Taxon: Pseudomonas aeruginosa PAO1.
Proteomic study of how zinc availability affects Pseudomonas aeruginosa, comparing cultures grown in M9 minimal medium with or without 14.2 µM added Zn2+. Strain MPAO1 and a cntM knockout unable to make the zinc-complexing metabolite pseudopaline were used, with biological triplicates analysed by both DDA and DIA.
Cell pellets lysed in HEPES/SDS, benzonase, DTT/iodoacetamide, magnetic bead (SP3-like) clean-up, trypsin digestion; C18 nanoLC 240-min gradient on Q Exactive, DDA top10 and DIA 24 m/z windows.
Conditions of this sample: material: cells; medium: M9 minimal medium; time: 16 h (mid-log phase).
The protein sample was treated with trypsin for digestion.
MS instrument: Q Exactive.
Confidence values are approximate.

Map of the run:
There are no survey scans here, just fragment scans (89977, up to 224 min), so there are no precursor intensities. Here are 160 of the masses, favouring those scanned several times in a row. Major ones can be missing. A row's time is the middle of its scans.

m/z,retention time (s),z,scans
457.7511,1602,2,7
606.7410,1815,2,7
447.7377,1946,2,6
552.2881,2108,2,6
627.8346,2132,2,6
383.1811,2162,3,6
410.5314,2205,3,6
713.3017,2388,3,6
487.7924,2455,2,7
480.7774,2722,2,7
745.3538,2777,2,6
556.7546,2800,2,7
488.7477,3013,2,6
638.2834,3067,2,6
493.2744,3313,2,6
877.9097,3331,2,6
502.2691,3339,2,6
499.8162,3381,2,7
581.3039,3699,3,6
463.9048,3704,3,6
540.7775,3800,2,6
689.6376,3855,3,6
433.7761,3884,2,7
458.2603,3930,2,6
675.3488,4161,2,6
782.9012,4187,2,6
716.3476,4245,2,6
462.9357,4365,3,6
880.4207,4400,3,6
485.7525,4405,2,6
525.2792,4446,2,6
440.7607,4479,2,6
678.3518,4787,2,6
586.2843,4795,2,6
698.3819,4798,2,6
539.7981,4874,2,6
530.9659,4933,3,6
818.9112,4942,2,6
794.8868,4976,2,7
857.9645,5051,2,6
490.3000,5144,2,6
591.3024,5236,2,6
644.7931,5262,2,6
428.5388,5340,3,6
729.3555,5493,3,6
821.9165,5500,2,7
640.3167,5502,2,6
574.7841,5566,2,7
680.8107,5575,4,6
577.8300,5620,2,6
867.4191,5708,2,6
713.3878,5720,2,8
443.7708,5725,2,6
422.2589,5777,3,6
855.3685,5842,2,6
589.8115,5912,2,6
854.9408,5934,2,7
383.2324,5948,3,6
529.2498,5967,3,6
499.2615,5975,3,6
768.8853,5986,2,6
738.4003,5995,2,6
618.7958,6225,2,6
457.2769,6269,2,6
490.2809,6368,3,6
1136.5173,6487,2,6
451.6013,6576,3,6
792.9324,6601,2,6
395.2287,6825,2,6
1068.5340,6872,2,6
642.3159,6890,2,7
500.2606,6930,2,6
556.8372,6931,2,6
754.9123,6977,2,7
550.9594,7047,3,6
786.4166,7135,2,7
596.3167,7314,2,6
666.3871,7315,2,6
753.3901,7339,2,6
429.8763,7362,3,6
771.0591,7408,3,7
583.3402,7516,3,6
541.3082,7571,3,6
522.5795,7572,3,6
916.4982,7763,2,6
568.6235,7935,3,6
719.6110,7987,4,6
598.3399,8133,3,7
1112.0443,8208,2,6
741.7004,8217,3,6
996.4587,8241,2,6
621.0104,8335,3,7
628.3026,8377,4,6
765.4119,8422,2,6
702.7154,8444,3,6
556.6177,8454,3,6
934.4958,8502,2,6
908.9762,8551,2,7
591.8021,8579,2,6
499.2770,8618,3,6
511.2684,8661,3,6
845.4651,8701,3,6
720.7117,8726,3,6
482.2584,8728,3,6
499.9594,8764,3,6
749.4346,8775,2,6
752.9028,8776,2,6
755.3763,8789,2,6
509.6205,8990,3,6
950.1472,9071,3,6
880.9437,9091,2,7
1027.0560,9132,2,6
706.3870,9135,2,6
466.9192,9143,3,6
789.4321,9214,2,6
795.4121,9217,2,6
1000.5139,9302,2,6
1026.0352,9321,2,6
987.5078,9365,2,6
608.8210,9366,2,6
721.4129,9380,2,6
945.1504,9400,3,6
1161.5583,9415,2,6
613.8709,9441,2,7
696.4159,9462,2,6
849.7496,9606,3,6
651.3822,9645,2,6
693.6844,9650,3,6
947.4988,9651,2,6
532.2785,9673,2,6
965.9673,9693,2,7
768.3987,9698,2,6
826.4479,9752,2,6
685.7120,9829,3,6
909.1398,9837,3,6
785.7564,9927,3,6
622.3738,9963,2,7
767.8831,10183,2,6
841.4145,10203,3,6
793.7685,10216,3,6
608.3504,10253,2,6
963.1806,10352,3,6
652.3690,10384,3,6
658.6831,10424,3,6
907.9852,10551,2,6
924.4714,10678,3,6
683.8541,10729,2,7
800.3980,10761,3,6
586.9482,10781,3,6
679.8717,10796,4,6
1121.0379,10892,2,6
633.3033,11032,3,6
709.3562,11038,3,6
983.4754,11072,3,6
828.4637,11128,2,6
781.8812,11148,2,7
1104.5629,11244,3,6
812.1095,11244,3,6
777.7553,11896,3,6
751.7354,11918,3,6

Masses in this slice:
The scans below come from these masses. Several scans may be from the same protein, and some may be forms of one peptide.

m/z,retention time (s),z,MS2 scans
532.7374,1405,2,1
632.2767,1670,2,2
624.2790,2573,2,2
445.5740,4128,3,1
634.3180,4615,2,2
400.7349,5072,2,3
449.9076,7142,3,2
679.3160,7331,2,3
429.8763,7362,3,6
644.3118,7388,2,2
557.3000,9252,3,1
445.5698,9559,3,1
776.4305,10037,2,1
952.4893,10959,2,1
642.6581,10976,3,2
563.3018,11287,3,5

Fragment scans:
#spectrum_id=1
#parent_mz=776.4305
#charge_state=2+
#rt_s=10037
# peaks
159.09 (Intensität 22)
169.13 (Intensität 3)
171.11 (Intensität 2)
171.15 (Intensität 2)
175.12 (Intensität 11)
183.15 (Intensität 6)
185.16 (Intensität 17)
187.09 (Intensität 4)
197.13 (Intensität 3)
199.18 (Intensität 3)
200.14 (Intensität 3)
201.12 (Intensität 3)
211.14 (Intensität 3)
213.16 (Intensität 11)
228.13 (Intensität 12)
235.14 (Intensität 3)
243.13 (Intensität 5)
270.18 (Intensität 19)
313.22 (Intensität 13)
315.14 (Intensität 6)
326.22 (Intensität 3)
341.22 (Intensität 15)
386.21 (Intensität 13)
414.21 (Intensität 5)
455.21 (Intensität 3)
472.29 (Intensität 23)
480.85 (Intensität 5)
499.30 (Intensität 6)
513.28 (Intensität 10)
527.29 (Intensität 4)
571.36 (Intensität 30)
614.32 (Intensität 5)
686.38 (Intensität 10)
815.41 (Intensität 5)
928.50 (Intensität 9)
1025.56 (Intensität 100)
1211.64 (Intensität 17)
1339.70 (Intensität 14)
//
Suggested sequence: IVGAWPLEDVPLSR
Posterior probability: 0.99
Assigned peaks:
* 159.09 = immonium W
* 169.13 = VP-CO internal
* 175.12 = y(1)
* 183.15 = PL-CO internal
* 185.16 = a(2)
* 197.13 = VP internal
* 201.12 = LS internal
* 211.14 = PL internal
* 213.16 = b(2)
* 228.13 = VGA internal
* 243.13 = LE internal
* 270.18 = b(3)
* 313.22 = a(4)
* 315.14 = GAW internal
* 341.22 = b(4)
* 414.21 = VGAW internal
* 455.21 = PLED internal
* 472.29 = y(4)
* 499.30 = a(5)
* 513.28 = y(9)^2+
* 527.29 = b(5)
* 571.36 = y(5)
* 686.38 = y(6)
* 928.50 = y(8)
* 1025.56 = y(9)
* 1211.64 = y(10)
* 1339.70 = y(12)

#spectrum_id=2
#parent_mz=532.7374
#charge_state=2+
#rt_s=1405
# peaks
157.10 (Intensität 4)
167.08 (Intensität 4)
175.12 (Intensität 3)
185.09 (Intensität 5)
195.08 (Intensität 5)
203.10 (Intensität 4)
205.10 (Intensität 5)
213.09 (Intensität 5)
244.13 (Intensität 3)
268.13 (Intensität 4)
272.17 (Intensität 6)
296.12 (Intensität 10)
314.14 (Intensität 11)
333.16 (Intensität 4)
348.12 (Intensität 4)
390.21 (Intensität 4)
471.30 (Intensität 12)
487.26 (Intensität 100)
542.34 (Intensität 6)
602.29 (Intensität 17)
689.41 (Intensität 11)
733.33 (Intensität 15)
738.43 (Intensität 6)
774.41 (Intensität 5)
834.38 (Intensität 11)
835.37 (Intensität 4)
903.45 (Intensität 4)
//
Suggested sequence: ETTMDPNTR
Posterior probability: 0.99
Assigned peaks:
* 175.12 = y(1)
* 203.10 = a(2)
* 213.09 = b(2)-H2O
* 244.13 = y(4)^2+
* 314.14 = b(3)-H2O
* 348.12 = TMD internal
* 390.21 = y(3)
* 487.26 = y(4)
* 602.29 = y(5)
* 733.33 = y(6)
* 834.38 = y(7)

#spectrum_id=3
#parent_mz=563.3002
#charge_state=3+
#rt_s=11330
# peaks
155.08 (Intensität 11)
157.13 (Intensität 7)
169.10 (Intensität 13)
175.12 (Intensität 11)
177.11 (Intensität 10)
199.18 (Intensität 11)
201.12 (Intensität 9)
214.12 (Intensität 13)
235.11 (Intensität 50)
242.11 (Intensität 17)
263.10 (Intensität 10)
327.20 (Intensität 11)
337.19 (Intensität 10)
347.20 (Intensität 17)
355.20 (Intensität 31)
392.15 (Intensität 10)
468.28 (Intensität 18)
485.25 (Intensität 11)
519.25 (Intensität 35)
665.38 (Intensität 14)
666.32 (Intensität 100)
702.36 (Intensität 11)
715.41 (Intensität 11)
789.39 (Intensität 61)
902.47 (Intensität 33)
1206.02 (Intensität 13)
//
Suggested sequence: unknown

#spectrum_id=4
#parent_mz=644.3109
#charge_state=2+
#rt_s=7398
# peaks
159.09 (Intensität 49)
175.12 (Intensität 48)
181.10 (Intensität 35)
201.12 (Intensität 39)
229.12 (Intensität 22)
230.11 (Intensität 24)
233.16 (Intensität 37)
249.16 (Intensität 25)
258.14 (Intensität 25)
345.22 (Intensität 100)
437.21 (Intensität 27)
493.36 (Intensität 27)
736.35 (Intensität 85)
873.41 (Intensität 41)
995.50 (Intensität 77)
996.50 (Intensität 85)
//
Suggested sequence: VEWHFEDGLR
Posterior probability: 0.90
Assigned peaks:
* 159.09 = immonium W
* 175.12 = y(1)
* 201.12 = a(2)
* 229.12 = b(2)
* 437.21 = y(7)^2+
* 736.35 = y(6)

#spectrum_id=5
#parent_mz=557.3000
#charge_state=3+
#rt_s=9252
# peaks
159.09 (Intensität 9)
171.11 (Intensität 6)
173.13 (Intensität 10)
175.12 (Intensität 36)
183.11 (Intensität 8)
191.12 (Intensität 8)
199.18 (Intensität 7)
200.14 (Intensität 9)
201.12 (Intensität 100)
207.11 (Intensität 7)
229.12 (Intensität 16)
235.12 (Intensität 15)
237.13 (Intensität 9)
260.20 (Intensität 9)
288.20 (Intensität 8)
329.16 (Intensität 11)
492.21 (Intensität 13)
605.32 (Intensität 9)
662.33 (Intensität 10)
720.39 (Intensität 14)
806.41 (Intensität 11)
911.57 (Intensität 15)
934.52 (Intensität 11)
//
Suggested sequence: unidentified

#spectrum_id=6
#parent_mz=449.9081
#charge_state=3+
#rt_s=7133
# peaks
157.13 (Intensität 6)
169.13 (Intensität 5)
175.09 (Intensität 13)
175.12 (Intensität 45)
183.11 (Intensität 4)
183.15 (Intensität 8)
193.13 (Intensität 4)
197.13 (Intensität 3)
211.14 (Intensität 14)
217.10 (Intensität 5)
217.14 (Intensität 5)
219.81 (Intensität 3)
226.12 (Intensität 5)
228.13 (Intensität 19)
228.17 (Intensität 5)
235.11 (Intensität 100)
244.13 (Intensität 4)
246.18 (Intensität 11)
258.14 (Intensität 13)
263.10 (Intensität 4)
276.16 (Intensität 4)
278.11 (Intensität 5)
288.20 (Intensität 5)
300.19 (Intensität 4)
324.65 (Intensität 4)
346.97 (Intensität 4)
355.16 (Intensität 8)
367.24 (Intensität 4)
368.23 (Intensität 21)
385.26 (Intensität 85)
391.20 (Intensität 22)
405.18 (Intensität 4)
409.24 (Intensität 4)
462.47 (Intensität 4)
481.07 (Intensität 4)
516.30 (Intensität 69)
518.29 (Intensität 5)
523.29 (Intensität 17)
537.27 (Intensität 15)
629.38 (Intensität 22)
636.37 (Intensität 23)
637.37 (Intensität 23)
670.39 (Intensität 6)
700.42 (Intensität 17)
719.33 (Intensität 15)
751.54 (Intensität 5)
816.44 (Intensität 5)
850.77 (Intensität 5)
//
Suggested sequence: DKEFQAIMPLR
Posterior probability: 0.99
Assigned peaks:
* 175.12 = y(1)
* 183.15 = PL-CO internal
* 193.13 = y(3)^2+
* 211.14 = PL internal
* 226.12 = b(2)-H2O
* 244.13 = b(2)
* 258.14 = KE internal
* 288.20 = y(2)
* 324.65 = b(5)^2+
* 355.16 = b(3)-H2O
* 367.24 = y(3)-H2O
* 368.23 = y(3)-NH3
* 385.26 = y(3)
* 405.18 = EFQ internal
* 516.30 = y(4)
* 629.38 = y(5)
* 700.42 = y(6)
* 719.33 = b(6)

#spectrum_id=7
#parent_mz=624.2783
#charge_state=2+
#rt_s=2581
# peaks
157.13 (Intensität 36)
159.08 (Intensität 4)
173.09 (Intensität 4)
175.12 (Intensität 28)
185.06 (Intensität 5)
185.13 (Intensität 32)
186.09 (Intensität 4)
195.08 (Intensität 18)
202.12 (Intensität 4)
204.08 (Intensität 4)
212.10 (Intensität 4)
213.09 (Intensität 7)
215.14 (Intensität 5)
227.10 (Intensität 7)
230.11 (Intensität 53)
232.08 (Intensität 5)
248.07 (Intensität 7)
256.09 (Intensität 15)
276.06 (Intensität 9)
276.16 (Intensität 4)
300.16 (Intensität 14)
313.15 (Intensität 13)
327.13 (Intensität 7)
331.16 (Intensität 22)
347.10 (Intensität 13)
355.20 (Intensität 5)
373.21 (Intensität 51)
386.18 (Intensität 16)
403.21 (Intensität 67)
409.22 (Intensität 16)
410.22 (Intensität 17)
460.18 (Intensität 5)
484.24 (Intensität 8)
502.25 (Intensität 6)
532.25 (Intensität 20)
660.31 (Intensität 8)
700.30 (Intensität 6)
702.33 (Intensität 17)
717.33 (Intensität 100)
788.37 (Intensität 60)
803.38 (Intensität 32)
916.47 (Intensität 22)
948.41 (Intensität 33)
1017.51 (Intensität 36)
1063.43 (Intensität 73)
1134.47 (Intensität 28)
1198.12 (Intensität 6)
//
Suggested sequence: LADC[+57.0215]AGQEPMR
Posterior probability: 0.99
Assigned peaks:
* 157.13 = a(2)
* 175.12 = y(1)
* 185.13 = b(2)
* 186.09 = GQ internal
* 204.08 = C[+57.0215]A-CO internal
* 227.10 = EP internal
* 232.08 = C[+57.0215]A internal
* 248.07 = DC[+57.0215]-CO internal
* 276.06 = DC[+57.0215] internal
* 300.16 = b(3)
* 347.10 = ADC[+57.0215] internal
* 386.18 = y(3)-NH3
* 403.21 = y(3)
* 460.18 = b(4)
* 532.25 = y(4)
* 660.31 = y(5)
* 700.30 = y(6)-NH3
* 717.33 = y(6)
* 788.37 = y(7)
* 948.41 = y(8)
* 1063.43 = y(9)
* 1134.47 = y(10)
Apparently also in the isolation window: TQTLTAEEPEK [z=2] - b(2) 230.11, y(2) 276.16, b(3) 331.16, y(3) 373.21, y(4) 502.25, y(6) 702.33, y(7) 803.38, y(8) 916.47, y(9) 1017.51

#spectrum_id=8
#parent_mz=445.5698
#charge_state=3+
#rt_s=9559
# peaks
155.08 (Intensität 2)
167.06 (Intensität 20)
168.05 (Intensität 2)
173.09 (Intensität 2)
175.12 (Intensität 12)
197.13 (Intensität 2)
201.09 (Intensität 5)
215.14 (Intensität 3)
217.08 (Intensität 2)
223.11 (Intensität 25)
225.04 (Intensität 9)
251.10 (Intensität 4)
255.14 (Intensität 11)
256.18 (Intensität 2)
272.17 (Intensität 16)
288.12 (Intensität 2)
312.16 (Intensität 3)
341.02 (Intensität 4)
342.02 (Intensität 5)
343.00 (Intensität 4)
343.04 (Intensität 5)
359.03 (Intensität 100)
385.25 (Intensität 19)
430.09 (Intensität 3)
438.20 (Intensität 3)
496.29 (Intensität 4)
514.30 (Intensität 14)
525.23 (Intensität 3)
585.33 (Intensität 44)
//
Suggested sequence: SYLTDAVAELPR
Posterior probability: 0.99
Assigned peaks:
* 173.09 = AE-CO internal
* 175.12 = y(1)
* 197.13 = LT-H2O internal
* 201.09 = AE internal
* 215.14 = LT internal
* 217.08 = TD internal
* 223.11 = a(2)
* 251.10 = b(2)
* 255.14 = y(2)-NH3
* 272.17 = y(2)
* 288.12 = TDA internal
* 385.25 = y(3)
* 496.29 = y(4)-H2O
* 514.30 = y(4)
* 585.33 = y(5)

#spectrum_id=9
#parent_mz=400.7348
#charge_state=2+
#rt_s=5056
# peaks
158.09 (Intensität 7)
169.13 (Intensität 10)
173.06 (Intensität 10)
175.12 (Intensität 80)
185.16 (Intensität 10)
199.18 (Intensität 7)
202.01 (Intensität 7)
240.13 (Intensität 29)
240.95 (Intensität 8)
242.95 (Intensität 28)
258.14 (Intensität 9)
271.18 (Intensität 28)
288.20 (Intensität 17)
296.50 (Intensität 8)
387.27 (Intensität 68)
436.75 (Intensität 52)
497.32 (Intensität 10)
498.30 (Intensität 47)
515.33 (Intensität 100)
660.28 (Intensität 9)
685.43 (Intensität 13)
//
Suggested sequence: GEVQVLR
Posterior probability: 0.80
Assigned peaks:
* 158.09 = y(1)-NH3
* 175.12 = y(1)
* 258.14 = a(3)
* 271.18 = y(2)-NH3
* 288.20 = y(2)
* 387.27 = y(3)
* 497.32 = y(4)-H2O
* 498.30 = y(4)-NH3
* 515.33 = y(4)

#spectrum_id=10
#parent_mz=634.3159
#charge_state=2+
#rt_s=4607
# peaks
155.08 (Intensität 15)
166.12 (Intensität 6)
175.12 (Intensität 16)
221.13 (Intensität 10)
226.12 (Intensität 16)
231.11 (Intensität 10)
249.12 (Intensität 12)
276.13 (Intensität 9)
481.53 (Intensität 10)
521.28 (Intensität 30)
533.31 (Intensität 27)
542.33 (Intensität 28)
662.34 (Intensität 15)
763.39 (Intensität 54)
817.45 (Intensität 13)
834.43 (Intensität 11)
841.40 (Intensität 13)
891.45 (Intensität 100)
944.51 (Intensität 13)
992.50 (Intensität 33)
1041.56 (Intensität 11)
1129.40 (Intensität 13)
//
Suggested sequence: GAFTGATESTLGR
Posterior probability: 0.99
Assigned peaks:
* 175.12 = y(1)
* 221.13 = FT-CO internal
* 231.11 = FT-H2O internal
* 249.12 = FT internal
* 276.13 = b(3)
* 533.31 = y(5)
* 662.34 = y(6)
* 763.39 = y(7)
* 834.43 = y(8)
* 891.45 = y(9)
* 992.50 = y(10)

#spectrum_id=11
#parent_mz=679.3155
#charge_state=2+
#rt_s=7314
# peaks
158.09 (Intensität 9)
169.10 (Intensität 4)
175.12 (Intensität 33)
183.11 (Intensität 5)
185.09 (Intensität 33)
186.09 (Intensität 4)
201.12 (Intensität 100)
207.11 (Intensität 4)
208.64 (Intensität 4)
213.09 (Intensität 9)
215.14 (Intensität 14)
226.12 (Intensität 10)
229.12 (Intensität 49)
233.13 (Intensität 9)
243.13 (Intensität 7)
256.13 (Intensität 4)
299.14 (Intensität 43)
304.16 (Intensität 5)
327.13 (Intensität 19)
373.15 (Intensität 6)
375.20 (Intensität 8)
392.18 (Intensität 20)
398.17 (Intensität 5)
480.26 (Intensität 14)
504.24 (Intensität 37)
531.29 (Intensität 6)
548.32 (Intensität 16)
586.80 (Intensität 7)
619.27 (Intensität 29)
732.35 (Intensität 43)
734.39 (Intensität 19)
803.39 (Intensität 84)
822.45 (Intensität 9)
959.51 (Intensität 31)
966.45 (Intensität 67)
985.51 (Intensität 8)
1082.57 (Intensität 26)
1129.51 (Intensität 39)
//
Suggested sequence: DIYYALDEAER
Posterior probability: 0.99
Assigned peaks:
* 158.09 = y(1)-NH3
* 175.12 = y(1)
* 201.12 = a(2)
* 229.12 = b(2)
* 299.14 = YY-CO internal
* 304.16 = y(2)
* 327.13 = YY internal
* 375.20 = y(3)
* 392.18 = b(3)
* 398.17 = YYA internal
* 504.24 = y(4)
* 619.27 = y(5)
* 732.35 = y(6)
* 803.39 = y(7)
* 966.45 = y(8)
* 1129.51 = y(9)

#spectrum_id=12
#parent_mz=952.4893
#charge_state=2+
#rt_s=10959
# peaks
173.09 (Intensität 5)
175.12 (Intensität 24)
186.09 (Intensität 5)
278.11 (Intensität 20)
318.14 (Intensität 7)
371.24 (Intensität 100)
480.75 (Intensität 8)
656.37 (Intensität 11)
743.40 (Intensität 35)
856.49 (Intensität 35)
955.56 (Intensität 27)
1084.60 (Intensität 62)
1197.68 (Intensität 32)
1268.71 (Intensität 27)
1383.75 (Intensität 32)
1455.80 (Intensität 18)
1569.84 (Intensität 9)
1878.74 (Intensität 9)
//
Suggested sequence: ATYNADAIEVLSGLDPVR
Posterior probability: 0.99
Assigned peaks:
* 173.09 = b(2)
* 175.12 = y(1)
* 186.09 = NA internal
* 278.11 = YN internal
* 318.14 = b(3)-H2O
* 371.24 = y(3)
* 656.37 = y(6)
* 743.40 = y(7)
* 856.49 = y(8)
* 955.56 = y(9)
* 1084.60 = y(10)
* 1197.68 = y(11)
* 1268.71 = y(12)
* 1383.75 = y(13)

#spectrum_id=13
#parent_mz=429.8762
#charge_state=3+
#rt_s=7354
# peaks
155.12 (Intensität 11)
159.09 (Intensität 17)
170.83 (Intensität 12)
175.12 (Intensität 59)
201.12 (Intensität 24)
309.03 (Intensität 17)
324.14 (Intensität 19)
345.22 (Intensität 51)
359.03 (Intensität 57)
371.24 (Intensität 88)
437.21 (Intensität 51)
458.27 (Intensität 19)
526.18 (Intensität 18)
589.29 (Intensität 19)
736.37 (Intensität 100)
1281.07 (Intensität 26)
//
The same neutral mass as scan 4, at another charge. The peaks in common include that scan's y(1), y(6) and y(7)^2+.
Suggested sequence: VEWHFEDGLR
Posterior probability: 0.99
Assigned peaks:
* 159.09 = immonium W
* 175.12 = y(1)
* 201.12 = a(2)
* 324.14 = WH internal
* 345.22 = y(3)
* 437.21 = y(7)^2+
* 736.37 = y(6)

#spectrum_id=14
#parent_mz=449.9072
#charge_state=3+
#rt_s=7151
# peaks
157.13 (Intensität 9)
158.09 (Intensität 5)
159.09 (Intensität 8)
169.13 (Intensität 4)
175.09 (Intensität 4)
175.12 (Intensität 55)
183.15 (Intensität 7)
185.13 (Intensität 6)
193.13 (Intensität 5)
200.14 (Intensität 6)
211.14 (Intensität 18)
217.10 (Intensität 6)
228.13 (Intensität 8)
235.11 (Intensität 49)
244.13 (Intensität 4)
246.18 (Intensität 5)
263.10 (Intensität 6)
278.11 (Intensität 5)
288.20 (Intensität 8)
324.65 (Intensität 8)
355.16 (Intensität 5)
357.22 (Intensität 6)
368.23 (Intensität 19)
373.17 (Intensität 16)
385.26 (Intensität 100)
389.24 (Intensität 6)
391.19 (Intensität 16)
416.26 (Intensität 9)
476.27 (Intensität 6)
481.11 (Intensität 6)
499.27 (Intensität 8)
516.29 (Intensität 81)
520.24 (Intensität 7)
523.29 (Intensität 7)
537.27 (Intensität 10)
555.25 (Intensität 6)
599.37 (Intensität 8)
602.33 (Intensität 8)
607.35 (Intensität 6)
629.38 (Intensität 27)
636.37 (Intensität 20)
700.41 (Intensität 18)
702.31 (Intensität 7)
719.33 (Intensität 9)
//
The same precursor as scan 6 and at about the same time. Shared peaks include scan 6's b(6), y(1), y(2), y(3), y(3)^2+, y(4), y(5) and y(6).
Suggested sequence: DKEFQAIMPLR
Posterior probability: 0.99
Assigned peaks:
* 157.13 = AI-CO internal
* 158.09 = y(1)-NH3
* 175.12 = y(1)
* 183.15 = PL-CO internal
* 185.13 = AI internal
* 193.13 = y(3)^2+
* 211.14 = PL internal
* 244.13 = b(2)
* 288.20 = y(2)
* 324.65 = b(5)^2+
* 355.16 = b(3)-H2O
* 368.23 = y(3)-NH3
* 373.17 = b(3)
* 385.26 = y(3)
* 499.27 = y(4)-NH3
* 516.29 = y(4)
* 520.24 = b(4)
* 629.38 = y(5)
* 700.41 = y(6)
* 702.31 = b(6)-NH3
* 719.33 = b(6)

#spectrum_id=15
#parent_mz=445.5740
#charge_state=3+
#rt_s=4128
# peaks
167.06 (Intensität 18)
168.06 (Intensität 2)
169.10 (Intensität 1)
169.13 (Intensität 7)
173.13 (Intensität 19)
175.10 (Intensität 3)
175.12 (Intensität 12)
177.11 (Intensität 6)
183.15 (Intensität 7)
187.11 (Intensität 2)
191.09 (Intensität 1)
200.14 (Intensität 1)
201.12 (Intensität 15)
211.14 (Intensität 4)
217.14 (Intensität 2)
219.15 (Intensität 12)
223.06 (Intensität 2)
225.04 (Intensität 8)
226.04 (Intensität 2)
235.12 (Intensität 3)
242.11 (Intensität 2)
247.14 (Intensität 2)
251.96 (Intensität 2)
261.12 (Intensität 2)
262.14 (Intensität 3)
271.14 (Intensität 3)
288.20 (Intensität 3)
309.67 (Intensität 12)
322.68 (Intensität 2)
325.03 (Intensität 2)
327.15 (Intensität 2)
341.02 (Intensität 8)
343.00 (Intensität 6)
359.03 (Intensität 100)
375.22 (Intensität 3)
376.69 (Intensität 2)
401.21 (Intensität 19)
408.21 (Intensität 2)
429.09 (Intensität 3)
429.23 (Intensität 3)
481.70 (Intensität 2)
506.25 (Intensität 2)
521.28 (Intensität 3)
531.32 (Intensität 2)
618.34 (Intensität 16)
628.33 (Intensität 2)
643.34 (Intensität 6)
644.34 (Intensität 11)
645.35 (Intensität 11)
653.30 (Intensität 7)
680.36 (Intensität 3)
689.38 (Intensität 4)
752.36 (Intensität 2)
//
Suggested sequence: LPLSATVHDPER
Posterior probability: 0.99
Assigned peaks:
* 175.12 = y(1)
* 183.15 = a(2)
* 211.14 = b(2)
* 327.15 = y(5)^2+
* 376.69 = y(6)^2+
* 401.21 = y(3)
* 506.25 = y(9)^2+
* 653.30 = y(5)
* 752.36 = y(6)

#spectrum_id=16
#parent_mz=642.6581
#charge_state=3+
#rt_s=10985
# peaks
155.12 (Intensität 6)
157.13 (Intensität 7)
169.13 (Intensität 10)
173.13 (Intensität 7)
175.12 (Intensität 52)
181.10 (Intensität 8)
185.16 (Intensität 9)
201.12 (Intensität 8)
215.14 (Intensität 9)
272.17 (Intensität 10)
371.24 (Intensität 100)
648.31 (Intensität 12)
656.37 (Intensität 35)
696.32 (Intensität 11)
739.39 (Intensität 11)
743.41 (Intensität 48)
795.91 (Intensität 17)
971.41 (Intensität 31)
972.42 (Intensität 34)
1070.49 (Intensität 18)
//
Suggested sequence: ATYNADAIEVLSGLDPVR with a sodium ion in place of a proton (+21.982 Da) (unlocalised)
Posterior probability: 0.40
Assigned peaks:
* 173.13 = LS-CO internal
* 175.12 = y(1)
* 201.12 = LS internal
* 371.24 = y(3)
* 656.37 = y(6)
* 743.41 = y(7)
* 795.91 = y(15)^2+
* 971.41 = b(9)
* 972.42 = b(9) M+1
* 1070.49 = b(10)

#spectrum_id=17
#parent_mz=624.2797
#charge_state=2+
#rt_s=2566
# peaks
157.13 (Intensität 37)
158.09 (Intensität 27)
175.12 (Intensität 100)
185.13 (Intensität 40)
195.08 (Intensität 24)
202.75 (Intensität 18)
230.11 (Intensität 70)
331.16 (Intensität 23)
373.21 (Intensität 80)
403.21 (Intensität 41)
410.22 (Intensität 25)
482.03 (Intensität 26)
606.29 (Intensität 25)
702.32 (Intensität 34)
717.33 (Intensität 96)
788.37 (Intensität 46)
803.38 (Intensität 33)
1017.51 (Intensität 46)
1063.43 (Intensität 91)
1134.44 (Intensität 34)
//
The same precursor as scan 7 and at about the same time. Shared peaks include that scan's b(2), y(1), y(3), y(6), y(7) and y(9).
Suggested sequence: LADC[+57.0215]AGQEPMR
Posterior probability: 0.99
Assigned peaks:
* 157.13 = a(2)
* 158.09 = y(1)-NH3
* 175.12 = y(1)
* 185.13 = b(2)
* 403.21 = y(3)
* 717.33 = y(6)
* 788.37 = y(7)
* 1063.43 = y(9)
Apparently also in the isolation window: TQTLTAEEPEK [z=2] - b(2) 230.11, b(3) 331.16, y(3) 373.21, y(6) 702.32, y(9) 1017.51

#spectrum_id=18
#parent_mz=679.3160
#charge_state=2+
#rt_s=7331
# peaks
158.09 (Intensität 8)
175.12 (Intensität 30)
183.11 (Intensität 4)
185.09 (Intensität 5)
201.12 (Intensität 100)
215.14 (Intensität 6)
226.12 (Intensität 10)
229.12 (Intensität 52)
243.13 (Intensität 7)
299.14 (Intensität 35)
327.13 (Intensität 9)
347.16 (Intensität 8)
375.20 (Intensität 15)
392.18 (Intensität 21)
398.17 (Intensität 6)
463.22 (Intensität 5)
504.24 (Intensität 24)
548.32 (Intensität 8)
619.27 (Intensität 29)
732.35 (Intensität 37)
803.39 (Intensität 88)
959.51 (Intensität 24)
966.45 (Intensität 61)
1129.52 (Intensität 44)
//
The same precursor as scan 11 and at about the same time. Shared peaks include that scan's y(1), y(3), y(4), y(5), y(6), y(7), y(8) and y(9).
Suggested sequence: DIYYALDEAER
Posterior probability: 0.99
Assigned peaks:
* 158.09 = y(1)-NH3
* 175.12 = y(1)
* 201.12 = a(2)
* 229.12 = b(2)
* 299.14 = YY-CO internal
* 327.13 = YY internal
* 375.20 = y(3)
* 392.18 = b(3)
* 398.17 = YYA internal
* 463.22 = YALD internal
* 504.24 = y(4)
* 619.27 = y(5)
* 732.35 = y(6)
* 803.39 = y(7)
* 966.45 = y(8)
* 1129.52 = y(9)

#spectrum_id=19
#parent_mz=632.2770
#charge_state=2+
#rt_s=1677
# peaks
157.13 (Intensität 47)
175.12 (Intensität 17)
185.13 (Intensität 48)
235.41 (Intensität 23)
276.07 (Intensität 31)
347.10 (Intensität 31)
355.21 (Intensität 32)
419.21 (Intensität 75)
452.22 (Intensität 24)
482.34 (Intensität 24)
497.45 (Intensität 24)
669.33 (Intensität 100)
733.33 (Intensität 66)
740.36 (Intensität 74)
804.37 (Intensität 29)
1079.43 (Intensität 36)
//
Compared with scan 17, the neutral mass is about 15.99 Da heavier. The peaks in common include scan 17's b(2) and y(1). Moved by the same mass: that scan's y(3) to 419.21, y(6) to 733.33, y(7) to 804.37, y(9) to 1079.43.
Suggested sequence: LADC[+57.0215]AGQEPM[+15.9949]R
Posterior probability: 0.99
Assigned peaks:
* 157.13 = a(2)
* 175.12 = y(1)
* 185.13 = b(2)
* 276.07 = DC[+57.0215] internal
* 347.10 = ADC[+57.0215] internal
* 355.21 = y(3)-CH4SO
* 419.21 = y(3)
* 669.33 = y(6)-CH4SO
* 733.33 = y(6)
* 804.37 = y(7)
* 1079.43 = y(9)

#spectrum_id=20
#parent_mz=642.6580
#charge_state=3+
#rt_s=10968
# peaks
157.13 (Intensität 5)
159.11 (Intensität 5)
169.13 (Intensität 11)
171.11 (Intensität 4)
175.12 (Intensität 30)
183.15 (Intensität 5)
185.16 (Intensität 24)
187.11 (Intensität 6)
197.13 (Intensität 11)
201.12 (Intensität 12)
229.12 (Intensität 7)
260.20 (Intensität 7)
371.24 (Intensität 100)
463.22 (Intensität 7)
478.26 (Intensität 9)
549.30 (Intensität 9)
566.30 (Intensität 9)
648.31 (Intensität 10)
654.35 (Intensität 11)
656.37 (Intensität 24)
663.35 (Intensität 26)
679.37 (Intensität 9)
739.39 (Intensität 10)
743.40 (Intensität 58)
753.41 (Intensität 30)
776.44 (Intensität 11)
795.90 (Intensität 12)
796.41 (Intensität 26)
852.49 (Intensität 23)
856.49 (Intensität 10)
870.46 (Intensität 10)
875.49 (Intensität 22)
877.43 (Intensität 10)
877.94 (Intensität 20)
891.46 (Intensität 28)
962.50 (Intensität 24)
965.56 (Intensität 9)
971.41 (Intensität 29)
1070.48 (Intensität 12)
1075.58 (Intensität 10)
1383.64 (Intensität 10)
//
Suggested sequence: ATYNADAIEVLSGLDPVR, carrying a sodium ion in place of a proton (+21.982 Da) at an undetermined site
Posterior probability: 0.40
Assigned peaks:
* 169.13 = PV-CO internal
* 171.11 = GL internal
* 175.12 = y(1)
* 197.13 = PV internal
* 201.12 = LS internal
* 229.12 = EV internal
* 371.24 = y(3)
* 656.37 = y(6)
* 743.40 = y(7)
* 795.90 = y(15)^2+
* 856.49 = y(8)
* 877.43 = y(16)^2+
* 877.94 = y(16)^2+ M+1
* 971.41 = b(9)
* 1070.48 = b(10)

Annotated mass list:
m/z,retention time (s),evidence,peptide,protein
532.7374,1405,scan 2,ETTMDPNTR,parE
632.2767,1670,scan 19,LADC[+57.0215]AGQEPM[+15.9949]R,parE
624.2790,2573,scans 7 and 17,LADC[+57.0215]AGQEPMR,parE
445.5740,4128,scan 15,LPLSATVHDPER,pslF
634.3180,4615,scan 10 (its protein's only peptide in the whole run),GAFTGATESTLGR,algB (rests on one peptide)
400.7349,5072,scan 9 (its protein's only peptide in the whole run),GEVQVLR (uncertain),"moaA1, if the peptide is right (rests on one peptide)"
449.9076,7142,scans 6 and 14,DKEFQAIMPLR,parE
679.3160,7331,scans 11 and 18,DIYYALDEAER,parE
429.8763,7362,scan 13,VEWHFEDGLR,parE
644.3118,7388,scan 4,VEWHFEDGLR,parE
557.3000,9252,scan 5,unknown,-
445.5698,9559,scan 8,SYLTDAVAELPR,parE
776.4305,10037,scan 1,IVGAWPLEDVPLSR,Lytic murein transglycosylase (Q9HX28)
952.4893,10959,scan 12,ATYNADAIEVLSGLDPVR,parE
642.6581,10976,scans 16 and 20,"ATYNADAIEVLSGLDPVR plus a sodium ion in place of a proton (+21.982 Da), site not determined (only a guess)","parE, if the peptide is right"
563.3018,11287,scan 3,unknown,-

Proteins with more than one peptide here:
- Scans 2, 4, 6, 7, 8, 11, 12, 13, 14, 17, 18 and 19: 7 peptides of DNA topoisomerase 4 subunit B (parE, Q9HUJ8). These scans cover residues 2-19, 210-231, 400-410, 430-440, 533-543 and 577-585 of its 629 residues. Scans 16 and 20 may belong here too.